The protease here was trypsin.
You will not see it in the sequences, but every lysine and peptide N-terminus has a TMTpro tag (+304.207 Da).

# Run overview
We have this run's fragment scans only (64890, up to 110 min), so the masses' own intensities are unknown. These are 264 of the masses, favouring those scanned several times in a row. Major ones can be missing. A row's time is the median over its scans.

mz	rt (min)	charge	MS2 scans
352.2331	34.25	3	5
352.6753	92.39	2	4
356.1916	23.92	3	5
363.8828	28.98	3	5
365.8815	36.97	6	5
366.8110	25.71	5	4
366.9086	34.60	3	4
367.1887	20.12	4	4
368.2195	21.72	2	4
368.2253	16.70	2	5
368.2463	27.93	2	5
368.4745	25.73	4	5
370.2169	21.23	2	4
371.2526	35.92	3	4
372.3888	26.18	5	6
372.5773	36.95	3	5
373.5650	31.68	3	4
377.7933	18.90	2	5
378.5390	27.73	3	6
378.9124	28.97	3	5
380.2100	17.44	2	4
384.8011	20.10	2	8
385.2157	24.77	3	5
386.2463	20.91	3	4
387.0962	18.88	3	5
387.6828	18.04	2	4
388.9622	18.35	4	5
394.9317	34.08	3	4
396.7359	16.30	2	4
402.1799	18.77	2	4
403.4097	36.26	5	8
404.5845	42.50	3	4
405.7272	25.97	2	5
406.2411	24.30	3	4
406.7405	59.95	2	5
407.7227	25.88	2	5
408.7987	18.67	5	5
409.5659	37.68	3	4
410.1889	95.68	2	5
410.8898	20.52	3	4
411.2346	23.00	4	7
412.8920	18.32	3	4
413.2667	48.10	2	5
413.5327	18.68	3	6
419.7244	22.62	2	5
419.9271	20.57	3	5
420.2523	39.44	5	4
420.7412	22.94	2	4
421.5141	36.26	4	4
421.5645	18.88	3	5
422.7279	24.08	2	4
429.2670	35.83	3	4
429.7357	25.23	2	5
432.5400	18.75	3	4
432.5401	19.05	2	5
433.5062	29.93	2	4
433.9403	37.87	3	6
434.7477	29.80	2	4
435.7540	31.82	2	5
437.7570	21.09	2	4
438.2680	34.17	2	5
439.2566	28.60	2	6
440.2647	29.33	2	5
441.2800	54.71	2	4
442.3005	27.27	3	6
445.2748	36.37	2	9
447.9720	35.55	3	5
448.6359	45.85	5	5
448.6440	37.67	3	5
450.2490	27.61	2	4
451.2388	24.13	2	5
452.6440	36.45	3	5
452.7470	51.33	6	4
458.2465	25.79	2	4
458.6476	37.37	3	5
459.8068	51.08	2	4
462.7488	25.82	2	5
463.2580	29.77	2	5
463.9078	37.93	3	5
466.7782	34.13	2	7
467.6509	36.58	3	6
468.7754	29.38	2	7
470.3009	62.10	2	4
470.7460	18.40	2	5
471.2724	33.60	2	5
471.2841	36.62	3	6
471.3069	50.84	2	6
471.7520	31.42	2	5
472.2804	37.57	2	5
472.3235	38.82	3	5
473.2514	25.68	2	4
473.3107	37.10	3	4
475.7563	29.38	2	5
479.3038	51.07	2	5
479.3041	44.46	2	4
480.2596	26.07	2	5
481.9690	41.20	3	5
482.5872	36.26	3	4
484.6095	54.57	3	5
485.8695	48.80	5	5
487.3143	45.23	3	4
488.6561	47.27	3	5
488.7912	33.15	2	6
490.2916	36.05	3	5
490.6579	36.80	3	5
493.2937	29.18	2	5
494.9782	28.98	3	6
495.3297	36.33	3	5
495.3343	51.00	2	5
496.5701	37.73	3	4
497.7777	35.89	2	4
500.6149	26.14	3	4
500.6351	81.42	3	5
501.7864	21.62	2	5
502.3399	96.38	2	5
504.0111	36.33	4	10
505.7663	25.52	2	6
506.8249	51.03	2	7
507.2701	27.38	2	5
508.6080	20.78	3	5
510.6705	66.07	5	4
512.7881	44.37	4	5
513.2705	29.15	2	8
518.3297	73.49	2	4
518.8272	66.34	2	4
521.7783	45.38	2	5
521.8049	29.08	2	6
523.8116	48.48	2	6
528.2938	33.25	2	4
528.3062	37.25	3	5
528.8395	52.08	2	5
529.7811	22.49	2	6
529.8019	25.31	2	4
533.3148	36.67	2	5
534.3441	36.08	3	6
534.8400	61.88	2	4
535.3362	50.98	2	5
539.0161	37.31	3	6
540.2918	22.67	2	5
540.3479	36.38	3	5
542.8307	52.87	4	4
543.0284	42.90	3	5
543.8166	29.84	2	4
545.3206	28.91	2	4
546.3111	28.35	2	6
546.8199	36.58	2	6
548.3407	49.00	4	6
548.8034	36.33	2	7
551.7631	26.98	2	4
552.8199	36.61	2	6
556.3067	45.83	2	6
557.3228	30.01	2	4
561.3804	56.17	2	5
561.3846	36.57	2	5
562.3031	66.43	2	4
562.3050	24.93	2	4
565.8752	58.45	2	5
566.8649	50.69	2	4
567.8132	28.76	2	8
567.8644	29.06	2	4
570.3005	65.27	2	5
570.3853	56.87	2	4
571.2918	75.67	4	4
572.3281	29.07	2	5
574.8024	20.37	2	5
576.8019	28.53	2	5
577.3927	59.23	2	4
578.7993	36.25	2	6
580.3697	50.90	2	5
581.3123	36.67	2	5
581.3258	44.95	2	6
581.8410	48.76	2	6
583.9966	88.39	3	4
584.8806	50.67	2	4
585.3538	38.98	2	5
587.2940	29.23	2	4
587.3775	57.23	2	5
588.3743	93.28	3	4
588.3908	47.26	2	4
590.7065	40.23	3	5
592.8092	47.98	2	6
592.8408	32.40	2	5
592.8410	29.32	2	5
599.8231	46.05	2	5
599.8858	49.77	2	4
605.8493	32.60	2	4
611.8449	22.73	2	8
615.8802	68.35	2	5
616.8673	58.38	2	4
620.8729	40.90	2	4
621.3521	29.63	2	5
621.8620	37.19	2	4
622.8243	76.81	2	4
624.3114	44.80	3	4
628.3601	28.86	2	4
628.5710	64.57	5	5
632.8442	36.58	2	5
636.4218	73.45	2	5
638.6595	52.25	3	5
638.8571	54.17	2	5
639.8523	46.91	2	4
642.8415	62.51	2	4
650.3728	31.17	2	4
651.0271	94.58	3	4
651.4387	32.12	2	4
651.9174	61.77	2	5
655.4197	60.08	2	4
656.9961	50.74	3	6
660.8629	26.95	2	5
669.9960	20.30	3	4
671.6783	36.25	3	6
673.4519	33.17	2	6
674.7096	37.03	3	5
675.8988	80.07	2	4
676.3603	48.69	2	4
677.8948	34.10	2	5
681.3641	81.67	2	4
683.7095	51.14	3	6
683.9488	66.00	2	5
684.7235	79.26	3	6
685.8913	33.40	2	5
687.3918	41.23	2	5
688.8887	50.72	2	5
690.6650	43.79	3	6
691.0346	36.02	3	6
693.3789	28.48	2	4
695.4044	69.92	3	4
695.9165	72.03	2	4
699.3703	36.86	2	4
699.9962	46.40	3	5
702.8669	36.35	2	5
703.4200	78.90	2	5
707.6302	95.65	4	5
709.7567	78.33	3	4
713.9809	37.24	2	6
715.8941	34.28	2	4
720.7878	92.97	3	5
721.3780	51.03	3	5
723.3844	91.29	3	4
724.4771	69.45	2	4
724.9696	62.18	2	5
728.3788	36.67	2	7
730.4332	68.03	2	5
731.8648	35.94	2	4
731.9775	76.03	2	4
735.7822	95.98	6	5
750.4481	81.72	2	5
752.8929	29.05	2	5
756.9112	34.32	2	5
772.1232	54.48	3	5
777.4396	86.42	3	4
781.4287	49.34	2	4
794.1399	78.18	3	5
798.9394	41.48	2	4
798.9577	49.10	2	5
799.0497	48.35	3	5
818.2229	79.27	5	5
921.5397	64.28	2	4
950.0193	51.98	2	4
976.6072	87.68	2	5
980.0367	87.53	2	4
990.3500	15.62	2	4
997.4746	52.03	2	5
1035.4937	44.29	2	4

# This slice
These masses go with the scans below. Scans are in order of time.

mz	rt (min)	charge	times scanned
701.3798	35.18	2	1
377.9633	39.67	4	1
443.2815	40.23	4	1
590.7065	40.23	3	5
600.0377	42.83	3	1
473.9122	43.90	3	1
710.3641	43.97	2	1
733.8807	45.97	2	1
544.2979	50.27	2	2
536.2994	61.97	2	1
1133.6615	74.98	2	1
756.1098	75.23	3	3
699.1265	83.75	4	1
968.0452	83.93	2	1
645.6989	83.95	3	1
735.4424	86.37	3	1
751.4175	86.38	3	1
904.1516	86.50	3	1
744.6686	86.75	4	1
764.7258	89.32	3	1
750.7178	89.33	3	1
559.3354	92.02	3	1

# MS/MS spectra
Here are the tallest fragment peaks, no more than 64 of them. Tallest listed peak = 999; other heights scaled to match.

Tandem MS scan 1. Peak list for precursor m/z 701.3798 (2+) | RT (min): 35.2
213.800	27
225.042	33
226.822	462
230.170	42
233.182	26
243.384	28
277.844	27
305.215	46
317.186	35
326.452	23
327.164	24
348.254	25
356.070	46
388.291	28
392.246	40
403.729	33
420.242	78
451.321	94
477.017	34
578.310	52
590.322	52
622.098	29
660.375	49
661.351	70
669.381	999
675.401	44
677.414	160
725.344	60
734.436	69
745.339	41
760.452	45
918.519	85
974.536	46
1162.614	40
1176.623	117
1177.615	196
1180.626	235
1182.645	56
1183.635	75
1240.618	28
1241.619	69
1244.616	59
Peptide: DGTM(ox)PEK
Probability correct: 90%
Runners-up: none close
Labelled peaks:
| m/z | ion |
|---|---|
| 451.321 | y1 |
| 677.414 | y3 |
| 420.242 | b1 |
| 578.310 | b3 |
| 725.344 | b4 |
| 760.452 | y4-CH4SO |
| 918.519 | y6-CH4SO |
| 661.351 | b4-CH4SO |
| 392.246 | a1 |
| 669.381 | parent-CH4SO 2+ |
| 305.215 | intact tag |

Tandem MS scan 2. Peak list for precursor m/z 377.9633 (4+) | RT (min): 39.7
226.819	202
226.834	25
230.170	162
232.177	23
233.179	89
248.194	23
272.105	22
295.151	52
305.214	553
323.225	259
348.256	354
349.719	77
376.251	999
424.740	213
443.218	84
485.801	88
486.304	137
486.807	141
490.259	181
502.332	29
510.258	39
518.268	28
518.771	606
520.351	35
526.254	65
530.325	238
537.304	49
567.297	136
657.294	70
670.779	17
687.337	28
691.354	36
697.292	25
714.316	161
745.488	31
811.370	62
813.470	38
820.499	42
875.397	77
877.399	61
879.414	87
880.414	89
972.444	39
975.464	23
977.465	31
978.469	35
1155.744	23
Peptide: unidentified

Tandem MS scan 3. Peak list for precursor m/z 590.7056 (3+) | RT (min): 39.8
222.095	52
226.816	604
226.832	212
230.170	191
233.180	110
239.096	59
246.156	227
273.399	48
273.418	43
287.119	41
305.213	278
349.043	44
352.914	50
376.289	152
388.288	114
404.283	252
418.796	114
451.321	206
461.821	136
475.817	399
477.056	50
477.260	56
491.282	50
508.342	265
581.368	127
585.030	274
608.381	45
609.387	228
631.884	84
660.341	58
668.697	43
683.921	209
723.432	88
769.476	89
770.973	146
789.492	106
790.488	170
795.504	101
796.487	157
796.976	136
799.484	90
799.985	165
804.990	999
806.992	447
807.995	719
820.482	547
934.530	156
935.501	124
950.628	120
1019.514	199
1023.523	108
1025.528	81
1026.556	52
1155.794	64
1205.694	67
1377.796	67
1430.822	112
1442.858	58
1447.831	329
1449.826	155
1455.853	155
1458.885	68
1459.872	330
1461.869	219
Peptide: VKNPNTGK
Probability correct: 99%
Runners-up: none close
Labelled peaks:
| m/z | ion |
|---|---|
| 451.321 | y1 |
| 508.342 | y2 |
| 609.387 | y3 |
| 723.432 | y4 |
| 820.482 | y5 |
| 934.530 | y6 |
| 683.921 | y7 2+ |
| 404.283 | b1 |
| 418.796 | b2 2+ |
| 950.628 | b3 |
| 475.817 | b3 2+ |
| 581.368 | b5 2+ |
| 631.884 | b6 2+ |
| 376.289 | a1 |
| 585.030 | parent-NH3 3+ |
| 305.213 | intact tag |

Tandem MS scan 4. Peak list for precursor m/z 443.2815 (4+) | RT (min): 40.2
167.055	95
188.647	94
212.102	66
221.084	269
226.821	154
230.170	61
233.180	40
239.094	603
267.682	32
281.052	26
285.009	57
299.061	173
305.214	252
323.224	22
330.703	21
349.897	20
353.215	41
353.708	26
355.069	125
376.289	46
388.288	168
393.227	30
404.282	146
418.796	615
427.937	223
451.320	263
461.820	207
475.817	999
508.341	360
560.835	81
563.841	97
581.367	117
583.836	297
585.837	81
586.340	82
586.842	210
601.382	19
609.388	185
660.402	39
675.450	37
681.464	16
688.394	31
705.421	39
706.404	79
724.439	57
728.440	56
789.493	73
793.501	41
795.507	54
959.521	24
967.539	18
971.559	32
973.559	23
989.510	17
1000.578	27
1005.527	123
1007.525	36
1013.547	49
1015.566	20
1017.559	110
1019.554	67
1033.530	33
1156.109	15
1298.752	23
Same neutral mass as scan 3, at another charge and at about the same time. Shared peaks include that scan's b1, b2 2+, b3 2+, b5 2+, y1, y2 and y3.
Peptide: VKNPNTGK
Probability correct: 99%
Runners-up: none close
Labelled peaks:
| m/z | ion |
|---|---|
| 451.320 | y1 |
| 508.341 | y2 |
| 609.388 | y3 |
| 404.282 | b1 |
| 418.796 | b2 2+ |
| 475.817 | b3 2+ |
| 581.367 | b5 2+ |
| 660.402 | b7 2+ |
| 705.421 | y4-H2O |
| 706.404 | y4-NH3 |
| 353.215 | y4-H2O 2+ |
| 353.708 | y4-NH3 2+ |
| 376.289 | a1 |
| 305.214 | intact tag |

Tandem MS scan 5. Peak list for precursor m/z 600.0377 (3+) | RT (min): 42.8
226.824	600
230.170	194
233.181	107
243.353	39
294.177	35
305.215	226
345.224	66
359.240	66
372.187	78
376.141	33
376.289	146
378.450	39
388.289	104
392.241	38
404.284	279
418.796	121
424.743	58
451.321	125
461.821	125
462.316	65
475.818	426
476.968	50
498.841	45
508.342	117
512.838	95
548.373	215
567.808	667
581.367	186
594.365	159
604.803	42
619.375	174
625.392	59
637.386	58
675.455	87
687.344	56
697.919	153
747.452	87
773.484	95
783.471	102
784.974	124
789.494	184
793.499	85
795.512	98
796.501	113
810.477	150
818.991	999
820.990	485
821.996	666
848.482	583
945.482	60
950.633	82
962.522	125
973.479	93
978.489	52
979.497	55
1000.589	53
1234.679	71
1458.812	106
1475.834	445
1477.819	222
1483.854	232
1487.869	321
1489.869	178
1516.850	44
Against scan 4, the neutral mass is about 27.99 Da heavier. Recurring here: that scan's b1, b2 2+, b3 2+, b5 2+, y1 and y2. Moved by the same mass: scan 4's y3 to 637.386.
Peptide: VKNPNT(fo)GK
Probability correct: 90%
Runners-up: none close
Labelled peaks:
| m/z | ion |
|---|---|
| 451.321 | y1 |
| 508.342 | y2 |
| 637.386 | y3 |
| 848.482 | y5 |
| 424.743 | y5 2+ |
| 962.522 | y6 |
| 697.919 | y7 2+ |
| 404.284 | b1 |
| 418.796 | b2 2+ |
| 950.633 | b3 |
| 475.818 | b3 2+ |
| 581.367 | b5 2+ |
| 619.375 | y3-H2O |
| 376.289 | a1 |
| 594.365 | parent-NH3 3+ |
| 305.215 | intact tag |

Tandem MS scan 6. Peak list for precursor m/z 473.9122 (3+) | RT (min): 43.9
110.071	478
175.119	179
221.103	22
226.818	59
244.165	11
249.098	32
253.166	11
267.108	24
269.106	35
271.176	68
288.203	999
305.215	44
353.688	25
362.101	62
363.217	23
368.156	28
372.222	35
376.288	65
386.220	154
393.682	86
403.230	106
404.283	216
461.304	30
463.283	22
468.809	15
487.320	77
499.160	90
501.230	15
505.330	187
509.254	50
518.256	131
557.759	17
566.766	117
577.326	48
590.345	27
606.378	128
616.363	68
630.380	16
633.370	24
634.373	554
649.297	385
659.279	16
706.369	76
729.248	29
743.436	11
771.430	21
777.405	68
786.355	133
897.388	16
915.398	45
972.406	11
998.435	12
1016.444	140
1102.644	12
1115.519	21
Peptide: VTEHMDDIR
Probability correct: 99%
Runners-up: none close
Labelled peaks:
| m/z | ion |
|---|---|
| 175.119 | y1 |
| 288.203 | y2 |
| 403.230 | y3 |
| 518.256 | y4 |
| 649.297 | y5 |
| 786.355 | y6 |
| 393.682 | y6 2+ |
| 915.398 | y7 |
| 1016.444 | y8 |
| 404.283 | b1 |
| 505.330 | b2 |
| 634.373 | b3 |
| 771.430 | b4 |
| 386.220 | b4 2+ |
| 509.254 | b6 2+ |
| 566.766 | b7 2+ |
| 271.176 | y2-NH3 |
| 501.230 | y4-NH3 |
| 897.388 | y7-H2O |
| 998.435 | y8-H2O |
| 487.320 | b2-H2O |
| 616.363 | b3-H2O |
| 557.759 | b7-H2O 2+ |
| 376.288 | a1 |
| 606.378 | a3 |
| 743.436 | a4 |
| 249.098 | int EH-H2O |
| 267.108 | int EH |
| 269.106 | int HM |
| 362.101 | int MDD |
| 368.156 | int TEH |
| 499.160 | int HMDD |
| 110.071 | imm H |
| 305.215 | intact tag |

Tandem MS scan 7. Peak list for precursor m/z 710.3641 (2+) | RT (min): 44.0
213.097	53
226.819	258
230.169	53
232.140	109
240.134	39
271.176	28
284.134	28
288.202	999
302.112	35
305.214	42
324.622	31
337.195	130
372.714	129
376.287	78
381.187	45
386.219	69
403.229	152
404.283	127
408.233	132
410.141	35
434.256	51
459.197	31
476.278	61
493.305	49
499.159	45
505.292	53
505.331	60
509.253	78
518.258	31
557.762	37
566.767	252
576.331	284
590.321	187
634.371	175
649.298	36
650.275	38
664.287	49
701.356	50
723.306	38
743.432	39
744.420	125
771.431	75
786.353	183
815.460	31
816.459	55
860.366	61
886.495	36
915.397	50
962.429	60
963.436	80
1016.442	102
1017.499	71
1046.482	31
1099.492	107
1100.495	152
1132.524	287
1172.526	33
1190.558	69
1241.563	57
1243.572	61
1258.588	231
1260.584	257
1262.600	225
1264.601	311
The same neutral mass as scan 6, at another charge and at about the same time. Recurring here: that scan's b7 2+, y2, y3, y4, y5, y6, y7 and y8.
Peptide: VTEHMDDIR
Probability correct: 99%
Runners-up: none close
Labelled peaks:
| m/z | ion |
|---|---|
| 288.202 | y2 |
| 403.229 | y3 |
| 518.258 | y4 |
| 649.298 | y5 |
| 786.353 | y6 |
| 915.397 | y7 |
| 1016.442 | y8 |
| 404.283 | b1 |
| 505.331 | b2 |
| 634.371 | b3 |
| 771.431 | b4 |
| 386.219 | b4 2+ |
| 1017.499 | b6 |
| 509.253 | b6 2+ |
| 1132.524 | b7 |
| 566.767 | b7 2+ |
| 271.176 | y2-NH3 |
| 557.762 | b7-H2O 2+ |
| 376.287 | a1 |
| 743.432 | a4 |
| 701.356 | parent-H2O 2+ |
| 499.159 | int HMDD |
| 305.214 | intact tag |

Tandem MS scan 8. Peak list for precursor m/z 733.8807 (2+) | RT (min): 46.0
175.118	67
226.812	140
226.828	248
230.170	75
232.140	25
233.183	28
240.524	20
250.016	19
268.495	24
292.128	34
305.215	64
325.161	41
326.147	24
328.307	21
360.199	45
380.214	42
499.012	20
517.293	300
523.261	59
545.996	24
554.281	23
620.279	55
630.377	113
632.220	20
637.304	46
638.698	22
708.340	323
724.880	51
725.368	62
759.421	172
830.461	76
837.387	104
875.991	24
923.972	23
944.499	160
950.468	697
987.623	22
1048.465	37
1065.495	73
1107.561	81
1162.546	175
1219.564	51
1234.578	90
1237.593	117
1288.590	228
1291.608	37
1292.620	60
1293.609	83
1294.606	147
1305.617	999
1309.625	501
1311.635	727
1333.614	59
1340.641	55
Peptide: PDIEANYQGR
Probability correct: 99%
Runners-up: none close
Labelled peaks:
| m/z | ion |
|---|---|
| 175.118 | y1 |
| 232.140 | y2 |
| 360.199 | y3 |
| 523.261 | y4 |
| 637.304 | y5 |
| 708.340 | y6 |
| 837.387 | y7 |
| 950.468 | y8 |
| 1065.495 | y9 |
| 517.293 | b2 |
| 630.377 | b3 |
| 759.421 | b4 |
| 830.461 | b5 |
| 944.499 | b6 |
| 1107.561 | b7 |
| 620.279 | y5-NH3 |
| 1048.465 | y9-NH3 |
| 724.880 | parent-H2O 2+ |
| 725.368 | parent-NH3 2+ |
| 305.215 | intact tag |

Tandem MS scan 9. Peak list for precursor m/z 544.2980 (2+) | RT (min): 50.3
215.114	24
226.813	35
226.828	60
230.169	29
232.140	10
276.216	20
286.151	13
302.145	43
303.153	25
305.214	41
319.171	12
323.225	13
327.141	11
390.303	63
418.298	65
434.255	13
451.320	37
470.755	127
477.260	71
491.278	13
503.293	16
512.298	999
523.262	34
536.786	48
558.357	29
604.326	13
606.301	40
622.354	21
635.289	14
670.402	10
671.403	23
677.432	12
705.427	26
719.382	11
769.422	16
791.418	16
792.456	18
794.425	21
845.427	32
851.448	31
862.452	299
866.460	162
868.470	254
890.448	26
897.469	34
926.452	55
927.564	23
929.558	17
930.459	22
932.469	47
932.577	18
Peptide: LM(ox)GFSGR
Probability correct: 90%
Runners-up: none close
Labelled peaks:
| m/z | ion |
|---|---|
| 232.140 | y2 |
| 319.171 | y3 |
| 523.262 | y5 |
| 418.298 | b1 |
| 622.354 | b3 |
| 769.422 | b4 |
| 215.114 | y2-NH3 |
| 302.145 | y3-NH3 |
| 606.301 | y6-CH4SO |
| 327.141 | y6-NH3 2+ |
| 558.357 | b3-CH4SO |
| 705.427 | b4-CH4SO |
| 792.456 | b5-CH4SO |
| 390.303 | a1 |
| 512.298 | parent-CH4SO 2+ |
| 305.214 | intact tag |

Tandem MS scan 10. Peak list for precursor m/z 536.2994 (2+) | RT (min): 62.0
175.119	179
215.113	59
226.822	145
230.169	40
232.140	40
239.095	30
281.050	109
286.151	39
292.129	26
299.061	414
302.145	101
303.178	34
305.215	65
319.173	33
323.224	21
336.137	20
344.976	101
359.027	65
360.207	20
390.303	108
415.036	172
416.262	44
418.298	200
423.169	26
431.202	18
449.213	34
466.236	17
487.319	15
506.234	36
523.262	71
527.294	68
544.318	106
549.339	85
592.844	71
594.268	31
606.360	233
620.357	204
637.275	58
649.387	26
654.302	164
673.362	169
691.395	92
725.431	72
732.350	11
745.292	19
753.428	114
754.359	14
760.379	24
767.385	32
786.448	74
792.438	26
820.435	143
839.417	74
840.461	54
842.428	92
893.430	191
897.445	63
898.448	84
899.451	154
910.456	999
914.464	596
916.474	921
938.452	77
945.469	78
Against scan 9, this peptide measures about 16.00 Da lighter. The peaks in common include that scan's b1, y2, y3 and y5. Moved by the same mass: scan 9's b3 to 606.360, b4 to 753.428.
Peptide: LMGFSGR
Probability correct: 99%
Runners-up: none close
Labelled peaks:
| m/z | ion |
|---|---|
| 175.119 | y1 |
| 232.140 | y2 |
| 319.173 | y3 |
| 466.236 | y4 |
| 523.262 | y5 |
| 654.302 | y6 |
| 418.298 | b1 |
| 549.339 | b2 |
| 606.360 | b3 |
| 753.428 | b4 |
| 840.461 | b5 |
| 215.113 | y2-NH3 |
| 302.145 | y3-NH3 |
| 449.213 | y4-NH3 |
| 506.234 | y5-NH3 |
| 637.275 | y6-NH3 |
| 390.303 | a1 |
| 725.431 | a4 |
| 527.294 | parent-H2O 2+ |
| 292.129 | int GFS |
| 336.137 | int MGF |
| 423.169 | int MGFS |
| 305.215 | intact tag |

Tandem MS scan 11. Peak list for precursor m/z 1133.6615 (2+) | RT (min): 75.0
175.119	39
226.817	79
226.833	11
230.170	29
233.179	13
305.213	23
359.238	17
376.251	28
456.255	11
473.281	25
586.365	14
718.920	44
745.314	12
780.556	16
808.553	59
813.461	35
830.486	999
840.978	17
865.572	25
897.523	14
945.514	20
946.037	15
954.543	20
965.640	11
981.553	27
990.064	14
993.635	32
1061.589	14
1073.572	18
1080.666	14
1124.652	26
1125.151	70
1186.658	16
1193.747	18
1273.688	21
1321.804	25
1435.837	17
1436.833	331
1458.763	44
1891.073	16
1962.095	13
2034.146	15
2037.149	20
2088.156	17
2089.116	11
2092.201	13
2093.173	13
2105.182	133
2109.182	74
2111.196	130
Peptide: AKGQSLQDPFLNALR
Probability correct: 99%
Runners-up: none close
Labelled peaks:
| m/z | ion |
|---|---|
| 175.119 | y1 |
| 359.238 | y3 |
| 473.281 | y4 |
| 586.365 | y5 |
| 830.486 | y7 |
| 945.514 | y8 |
| 1073.572 | y9 |
| 1186.658 | y10 |
| 1273.688 | y11 |
| 1458.763 | y13 |
| 1891.073 | y14 |
| 946.037 | y14 2+ |
| 376.251 | b1 |
| 808.553 | b2 |
| 865.572 | b3 |
| 993.635 | b4 |
| 1080.666 | b5 |
| 1193.747 | b6 |
| 1321.804 | b7 |
| 1436.833 | b8 |
| 718.920 | b8 2+ |
| 840.978 | b10 2+ |
| 897.523 | b11 2+ |
| 954.543 | b12 2+ |
| 990.064 | b13 2+ |
| 2092.201 | b14 |
| 456.255 | y4-NH3 |
| 813.461 | y7-NH3 |
| 1962.095 | b13-NH3 |
| 981.553 | b13-NH3 2+ |
| 780.556 | a2 |
| 965.640 | a4 |
| 1124.652 | parent-H2O 2+ |
| 1125.151 | parent-NH3 2+ |
| 305.213 | intact tag |

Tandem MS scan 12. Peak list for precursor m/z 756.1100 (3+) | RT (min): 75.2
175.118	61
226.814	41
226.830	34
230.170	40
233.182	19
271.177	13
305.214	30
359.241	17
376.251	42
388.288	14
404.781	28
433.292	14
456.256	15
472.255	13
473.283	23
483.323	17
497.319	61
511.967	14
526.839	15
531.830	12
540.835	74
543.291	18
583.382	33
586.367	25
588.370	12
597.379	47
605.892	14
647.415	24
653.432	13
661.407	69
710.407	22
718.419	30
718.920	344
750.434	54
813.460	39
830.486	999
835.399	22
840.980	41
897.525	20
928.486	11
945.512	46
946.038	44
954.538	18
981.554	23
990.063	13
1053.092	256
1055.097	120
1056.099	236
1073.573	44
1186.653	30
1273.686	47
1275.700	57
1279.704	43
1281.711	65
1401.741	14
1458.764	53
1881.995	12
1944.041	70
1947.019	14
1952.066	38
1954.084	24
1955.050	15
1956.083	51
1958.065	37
Same neutral mass as scan 11, at another charge and at about the same time. Recurring here: scan 11's y5, y7, y8, y9, y10, y11, y13 and y14 2+.
Peptide: AKGQSLQDPFLNALR
Probability correct: 99%
Runners-up: none close
Labelled peaks:
| m/z | ion |
|---|---|
| 175.118 | y1 |
| 359.241 | y3 |
| 473.283 | y4 |
| 586.367 | y5 |
| 830.486 | y7 |
| 945.512 | y8 |
| 1073.573 | y9 |
| 1186.653 | y10 |
| 1273.686 | y11 |
| 1401.741 | y12 |
| 1458.764 | y13 |
| 946.038 | y14 2+ |
| 376.251 | b1 |
| 404.781 | b2 2+ |
| 433.292 | b3 2+ |
| 497.319 | b4 2+ |
| 540.835 | b5 2+ |
| 597.379 | b6 2+ |
| 661.407 | b7 2+ |
| 718.920 | b8 2+ |
| 840.980 | b10 2+ |
| 897.525 | b11 2+ |
| 954.538 | b12 2+ |
| 990.063 | b13 2+ |
| 271.177 | y2-NH3 |
| 456.256 | y4-NH3 |
| 813.460 | y7-NH3 |
| 928.486 | y8-NH3 |
| 531.830 | b5-H2O 2+ |
| 588.370 | b6-H2O 2+ |
| 710.407 | b8-NH3 2+ |
| 981.554 | b13-NH3 2+ |
| 750.434 | parent-NH3 3+ |
| 472.255 | int PFLN |
| 543.291 | int PFLNA |
| 305.214 | intact tag |

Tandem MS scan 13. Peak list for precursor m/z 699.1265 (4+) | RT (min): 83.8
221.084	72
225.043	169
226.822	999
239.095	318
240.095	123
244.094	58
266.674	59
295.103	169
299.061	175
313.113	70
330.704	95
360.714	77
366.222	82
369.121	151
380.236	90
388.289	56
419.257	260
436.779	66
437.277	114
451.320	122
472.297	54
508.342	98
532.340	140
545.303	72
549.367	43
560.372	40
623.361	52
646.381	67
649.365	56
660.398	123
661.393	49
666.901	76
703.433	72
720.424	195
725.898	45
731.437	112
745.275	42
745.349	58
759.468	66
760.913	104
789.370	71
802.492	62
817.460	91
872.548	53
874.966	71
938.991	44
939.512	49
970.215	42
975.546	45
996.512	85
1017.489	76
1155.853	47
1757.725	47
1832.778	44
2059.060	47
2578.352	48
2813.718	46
Peptide: NLQAADQDIAKDIEDLEQR
Probability correct: 99%
Runners-up: none close
Labelled peaks:
| m/z | ion |
|---|---|
| 545.303 | y4 |
| 789.370 | y6 |
| 1017.489 | y8 |
| 760.913 | y10 2+ |
| 817.460 | y11 2+ |
| 874.966 | y12 2+ |
| 938.991 | y13 2+ |
| 996.512 | y14 2+ |
| 419.257 | b1 |
| 532.340 | b2 |
| 660.398 | b3 |
| 731.437 | b4 |

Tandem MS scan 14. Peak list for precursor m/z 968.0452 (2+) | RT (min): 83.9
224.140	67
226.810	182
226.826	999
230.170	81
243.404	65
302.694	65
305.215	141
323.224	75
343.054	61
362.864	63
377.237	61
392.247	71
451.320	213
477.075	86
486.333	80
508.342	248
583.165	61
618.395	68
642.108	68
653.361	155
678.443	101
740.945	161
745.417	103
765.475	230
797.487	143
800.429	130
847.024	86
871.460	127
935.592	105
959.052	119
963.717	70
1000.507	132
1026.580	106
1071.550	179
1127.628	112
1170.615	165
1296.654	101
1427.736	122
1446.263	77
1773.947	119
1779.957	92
Peptide: SFNFAEAVSGIGK
Probability correct: 99%
Runners-up: none close
Labelled peaks:
| m/z | ion |
|---|---|
| 451.320 | y1 |
| 508.342 | y2 |
| 678.443 | y4 |
| 765.475 | y5 |
| 935.592 | y7 |
| 392.247 | b1 |
| 653.361 | b3 |
| 800.429 | b4 |
| 871.460 | b5 |
| 1000.507 | b6 |
| 1071.550 | b7 |
| 1170.615 | b8 |
| 1427.736 | b11 |
| 1296.654 | b10-H2O |
| 959.052 | parent-H2O 2+ |
| 305.215 | intact tag |

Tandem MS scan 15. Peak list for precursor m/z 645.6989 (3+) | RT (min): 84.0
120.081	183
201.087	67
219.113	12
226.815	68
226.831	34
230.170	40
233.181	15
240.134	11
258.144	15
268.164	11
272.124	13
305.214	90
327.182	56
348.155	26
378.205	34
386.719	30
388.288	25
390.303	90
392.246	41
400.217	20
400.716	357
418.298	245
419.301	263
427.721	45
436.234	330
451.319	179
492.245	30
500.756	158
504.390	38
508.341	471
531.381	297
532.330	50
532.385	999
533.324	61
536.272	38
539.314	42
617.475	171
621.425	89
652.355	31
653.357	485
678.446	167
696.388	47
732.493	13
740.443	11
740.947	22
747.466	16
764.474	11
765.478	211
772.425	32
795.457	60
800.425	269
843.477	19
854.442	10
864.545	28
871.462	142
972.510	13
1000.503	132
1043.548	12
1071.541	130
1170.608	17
Same neutral mass as scan 14, in a different charge state and at about the same time. Recurring here: scan 14's b5, b6, b7, b8, y1, y2, y4 and y5.
Peptide: SFNFAEAVSGIGK
Probability correct: 99%
Runners-up: none close
Labelled peaks:
| m/z | ion |
|---|---|
| 451.319 | y1 |
| 508.341 | y2 |
| 621.425 | y3 |
| 678.446 | y4 |
| 765.478 | y5 |
| 864.545 | y6 |
| 772.425 | y12 2+ |
| 392.246 | b1 |
| 539.314 | b2 |
| 653.357 | b3 |
| 800.425 | b4 |
| 871.462 | b5 |
| 1000.503 | b6 |
| 1071.541 | b7 |
| 1170.608 | b8 |
| 747.466 | y5-H2O |
| 854.442 | b5-NH3 |
| 972.510 | a6 |
| 1043.548 | a7 |
| 240.134 | int AVS-H2O |
| 258.144 | int AVS |
| 272.124 | int AEA |
| 348.155 | int FAE |
| 120.081 | imm F |
| 305.214 | intact tag |

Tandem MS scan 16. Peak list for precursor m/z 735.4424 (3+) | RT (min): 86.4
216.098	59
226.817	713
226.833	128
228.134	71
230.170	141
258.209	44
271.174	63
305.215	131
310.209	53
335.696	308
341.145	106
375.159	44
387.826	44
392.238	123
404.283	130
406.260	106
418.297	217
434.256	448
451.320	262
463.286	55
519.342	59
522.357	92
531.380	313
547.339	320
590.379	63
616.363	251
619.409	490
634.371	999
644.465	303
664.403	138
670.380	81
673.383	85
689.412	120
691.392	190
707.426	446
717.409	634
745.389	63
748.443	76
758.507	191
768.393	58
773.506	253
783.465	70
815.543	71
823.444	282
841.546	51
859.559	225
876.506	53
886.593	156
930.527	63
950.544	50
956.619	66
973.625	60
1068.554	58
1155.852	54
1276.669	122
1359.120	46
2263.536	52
Peptide: ILLEISQQVQEPAK
Probability correct: 99%
Runners-up: none close
Labelled peaks:
| m/z | ion |
|---|---|
| 451.320 | y1 |
| 522.357 | y2 |
| 619.409 | y3 |
| 310.209 | y3 2+ |
| 748.443 | y4 |
| 876.506 | y5 |
| 418.297 | b1 |
| 531.380 | b2 |
| 644.465 | b3 |
| 773.506 | b4 |
| 886.593 | b5 |
| 973.625 | b6 |
| 305.215 | intact tag |
Probable second peptide in the scan: VHEIFPENIPAFVSFR (3+), giving b3 670.380, b4 783.465, y7 823.444, y11 1276.669

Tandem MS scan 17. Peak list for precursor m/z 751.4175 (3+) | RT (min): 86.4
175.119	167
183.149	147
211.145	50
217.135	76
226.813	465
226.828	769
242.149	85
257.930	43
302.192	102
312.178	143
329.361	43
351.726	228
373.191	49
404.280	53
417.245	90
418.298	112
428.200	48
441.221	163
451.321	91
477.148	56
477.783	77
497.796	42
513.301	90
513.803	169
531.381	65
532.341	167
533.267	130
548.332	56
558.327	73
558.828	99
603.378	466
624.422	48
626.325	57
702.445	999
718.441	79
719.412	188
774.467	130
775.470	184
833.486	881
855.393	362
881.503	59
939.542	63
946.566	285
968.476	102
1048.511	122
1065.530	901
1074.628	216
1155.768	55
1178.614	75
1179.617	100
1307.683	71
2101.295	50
Peptide: LNAVMIQIPIGLEDQ(deam)HR
Probability correct: 99%
Runners-up: none close
Labelled peaks:
| m/z | ion |
|---|---|
| 175.119 | y1 |
| 312.178 | y2 |
| 441.221 | y3 |
| 855.393 | y7 |
| 428.200 | y7 2+ |
| 968.476 | y8 |
| 1065.530 | y9 |
| 533.267 | y9 2+ |
| 1178.614 | y10 |
| 418.298 | b1 |
| 532.341 | b2 |
| 603.378 | b3 |
| 702.445 | b4 |
| 833.486 | b5 |
| 946.566 | b6 |
| 1074.628 | b7 |
| 1048.511 | y9-NH3 |
| 183.149 | int IP-CO |
| 211.145 | int IP |
| 242.149 | int IQ |
| 373.191 | int MIQ |
| 1179.617 | y10 M+1 |

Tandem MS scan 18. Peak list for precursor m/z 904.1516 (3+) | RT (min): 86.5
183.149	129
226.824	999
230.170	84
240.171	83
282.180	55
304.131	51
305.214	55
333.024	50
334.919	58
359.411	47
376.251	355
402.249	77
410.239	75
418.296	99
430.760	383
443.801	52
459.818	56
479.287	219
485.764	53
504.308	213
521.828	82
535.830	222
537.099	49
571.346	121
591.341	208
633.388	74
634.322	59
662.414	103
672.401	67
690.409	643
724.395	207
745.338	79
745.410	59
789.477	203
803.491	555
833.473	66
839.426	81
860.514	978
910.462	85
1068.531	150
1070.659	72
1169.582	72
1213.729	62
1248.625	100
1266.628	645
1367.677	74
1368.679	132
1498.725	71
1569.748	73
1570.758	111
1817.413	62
Peptide: TNLGLGPLAAMTPTGTADATTYLR
Probability correct: 99%
Runners-up: none close
Labelled peaks:
| m/z | ion |
|---|---|
| 724.395 | y6 |
| 839.426 | y7 |
| 910.462 | y8 |
| 1068.531 | y10 |
| 1169.582 | y11 |
| 1266.628 | y12 |
| 1367.677 | y13 |
| 1498.725 | y14 |
| 1569.748 | y15 |
| 633.388 | b3 |
| 690.409 | b4 |
| 803.491 | b5 |
| 860.514 | b6 |
| 1070.659 | b8 |
| 1248.625 | y12-H2O |
| 672.401 | b4-H2O |
| 662.414 | a4 |
| 282.180 | int PLA |
| 304.131 | int AMT |
| 305.214 | intact tag |
| 1570.758 | y15 M+1 |

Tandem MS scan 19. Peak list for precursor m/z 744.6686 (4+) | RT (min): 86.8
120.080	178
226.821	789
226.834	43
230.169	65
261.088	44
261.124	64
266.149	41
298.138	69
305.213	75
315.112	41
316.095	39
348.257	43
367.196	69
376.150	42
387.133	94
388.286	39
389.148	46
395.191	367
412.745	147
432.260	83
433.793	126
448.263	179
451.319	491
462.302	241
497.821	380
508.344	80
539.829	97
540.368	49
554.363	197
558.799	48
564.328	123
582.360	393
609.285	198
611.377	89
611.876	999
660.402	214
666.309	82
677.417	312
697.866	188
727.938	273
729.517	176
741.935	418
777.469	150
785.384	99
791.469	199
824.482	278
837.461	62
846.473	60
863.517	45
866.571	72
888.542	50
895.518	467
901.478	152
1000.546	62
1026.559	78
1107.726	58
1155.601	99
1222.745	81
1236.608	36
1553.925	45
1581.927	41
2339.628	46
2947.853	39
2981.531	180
Peptide: VLVLHGAIDPYVPPAEVDGFMK
Probability correct: 99%
Runners-up: none close
Labelled peaks:
| m/z | ion |
|---|---|
| 451.319 | y1 |
| 582.360 | y2 |
| 901.478 | y5 |
| 1000.546 | y6 |
| 697.866 | y10 2+ |
| 729.517 | b4 |
| 866.571 | b5 |
| 433.793 | b5 2+ |
| 462.302 | b6 2+ |
| 497.821 | b7 2+ |
| 1107.726 | b8 |
| 554.363 | b8 2+ |
| 1222.745 | b9 |
| 611.876 | b9 2+ |
| 660.402 | b10 2+ |
| 741.935 | b11 2+ |
| 1581.927 | b12 |
| 791.469 | b12 2+ |
| 1553.925 | a12 |
| 261.124 | int PY |
| 266.149 | int PPA |
| 298.138 | int PAE |
| 376.150 | int DPY |
| 395.191 | int PPAE |
| 609.285 | int PPAEVD |
| 120.080 | imm F |
| 305.213 | intact tag |

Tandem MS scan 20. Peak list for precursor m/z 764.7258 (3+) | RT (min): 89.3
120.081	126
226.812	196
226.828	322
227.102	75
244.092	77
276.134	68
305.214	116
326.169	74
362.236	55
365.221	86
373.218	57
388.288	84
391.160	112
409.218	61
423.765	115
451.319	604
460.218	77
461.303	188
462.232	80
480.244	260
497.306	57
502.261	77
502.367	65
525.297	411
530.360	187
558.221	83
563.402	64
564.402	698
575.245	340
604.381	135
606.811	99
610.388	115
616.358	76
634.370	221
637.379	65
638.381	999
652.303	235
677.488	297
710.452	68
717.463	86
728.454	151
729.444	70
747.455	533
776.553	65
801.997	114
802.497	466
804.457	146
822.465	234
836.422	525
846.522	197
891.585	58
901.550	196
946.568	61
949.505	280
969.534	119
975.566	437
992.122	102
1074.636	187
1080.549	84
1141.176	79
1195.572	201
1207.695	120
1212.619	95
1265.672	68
Peptide: GYLPSFQDMLAINEAYR
Probability correct: 99%
Runners-up: none close
Labelled peaks:
| m/z | ion |
|---|---|
| 409.218 | y3 |
| 652.303 | y5 |
| 836.422 | y7 |
| 949.505 | y8 |
| 1080.549 | y9 |
| 1195.572 | y10 |
| 362.236 | b1 |
| 525.297 | b2 |
| 638.381 | b3 |
| 822.465 | b5 |
| 969.534 | b6 |
| 1212.619 | b8 |
| 804.457 | b5-H2O |
| 497.306 | a2 |
| 610.388 | a3 |
| 391.160 | int FQD |
| 460.218 | int PSFQ |
| 575.245 | int PSFQD |
| 120.081 | imm F |
| 305.214 | intact tag |

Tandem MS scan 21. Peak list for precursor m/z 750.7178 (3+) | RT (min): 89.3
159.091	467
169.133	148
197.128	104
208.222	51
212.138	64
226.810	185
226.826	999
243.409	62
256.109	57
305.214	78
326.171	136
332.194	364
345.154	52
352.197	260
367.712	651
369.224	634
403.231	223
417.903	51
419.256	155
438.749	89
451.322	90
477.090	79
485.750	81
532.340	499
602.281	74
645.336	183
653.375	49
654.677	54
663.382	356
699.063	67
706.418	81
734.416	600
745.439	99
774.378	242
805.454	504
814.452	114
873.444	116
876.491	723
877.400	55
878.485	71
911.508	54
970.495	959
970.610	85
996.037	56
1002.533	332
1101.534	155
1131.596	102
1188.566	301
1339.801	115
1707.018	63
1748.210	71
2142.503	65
Peptide: NIMAAAWSMPVEFEPPR
Probability correct: 99%
Runners-up: none close
Labelled peaks:
| m/z | ion |
|---|---|
| 369.224 | y3 |
| 645.336 | y5 |
| 774.378 | y6 |
| 873.444 | y7 |
| 970.495 | y8 |
| 485.750 | y8 2+ |
| 1101.534 | y9 |
| 1188.566 | y10 |
| 419.256 | b1 |
| 532.340 | b2 |
| 663.382 | b3 |
| 734.416 | b4 |
| 805.454 | b5 |
| 876.491 | b6 |
| 352.197 | y3-NH3 |
| 1131.596 | b8-H2O |
| 706.418 | a4 |
| 169.133 | int PV-CO |
| 197.128 | int PV |
| 326.171 | int PVE |
| 345.154 | int AWS |
| 602.281 | int PVEFE |
| 159.091 | imm W |
| 305.214 | intact tag |

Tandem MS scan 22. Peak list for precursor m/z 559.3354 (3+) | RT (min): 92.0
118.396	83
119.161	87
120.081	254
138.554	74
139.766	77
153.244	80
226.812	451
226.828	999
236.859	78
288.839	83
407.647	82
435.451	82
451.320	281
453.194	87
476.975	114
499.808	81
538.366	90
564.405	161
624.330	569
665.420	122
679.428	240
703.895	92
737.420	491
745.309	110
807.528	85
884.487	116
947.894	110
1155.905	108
Peptide: GFDIFLDLK
Probability correct: 99%
Runners-up: none close
Labelled peaks:
| m/z | ion |
|---|---|
| 451.320 | y1 |
| 564.405 | y2 |
| 679.428 | y3 |
| 624.330 | b3 |
| 737.420 | b4 |
| 884.487 | b5 |
| 120.081 | imm F |

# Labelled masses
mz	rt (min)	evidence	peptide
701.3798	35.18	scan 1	DGTM(ox)PEK
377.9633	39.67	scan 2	not assigned
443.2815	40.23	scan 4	VKNPNTGK
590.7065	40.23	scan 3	VKNPNTGK
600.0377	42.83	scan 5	VKNPNT(fo)GK
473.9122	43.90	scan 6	VTEHMDDIR
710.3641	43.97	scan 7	VTEHMDDIR
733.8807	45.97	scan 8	PDIEANYQGR
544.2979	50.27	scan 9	LM(ox)GFSGR
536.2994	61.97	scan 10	LMGFSGR
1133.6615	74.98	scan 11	AKGQSLQDPFLNALR
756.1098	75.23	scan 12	AKGQSLQDPFLNALR
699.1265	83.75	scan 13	NLQAADQDIAKDIEDLEQR
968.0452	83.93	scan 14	SFNFAEAVSGIGK
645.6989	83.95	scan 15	SFNFAEAVSGIGK
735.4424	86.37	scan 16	ILLEISQQVQEPAK
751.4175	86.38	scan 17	LNAVMIQIPIGLEDQ(deam)HR
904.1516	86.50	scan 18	TNLGLGPLAAMTPTGTADATTYLR
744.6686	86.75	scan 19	VLVLHGAIDPYVPPAEVDGFMK
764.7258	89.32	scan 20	GYLPSFQDMLAINEAYR
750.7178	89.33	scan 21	NIMAAAWSMPVEFEPPR
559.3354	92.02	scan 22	GFDIFLDLK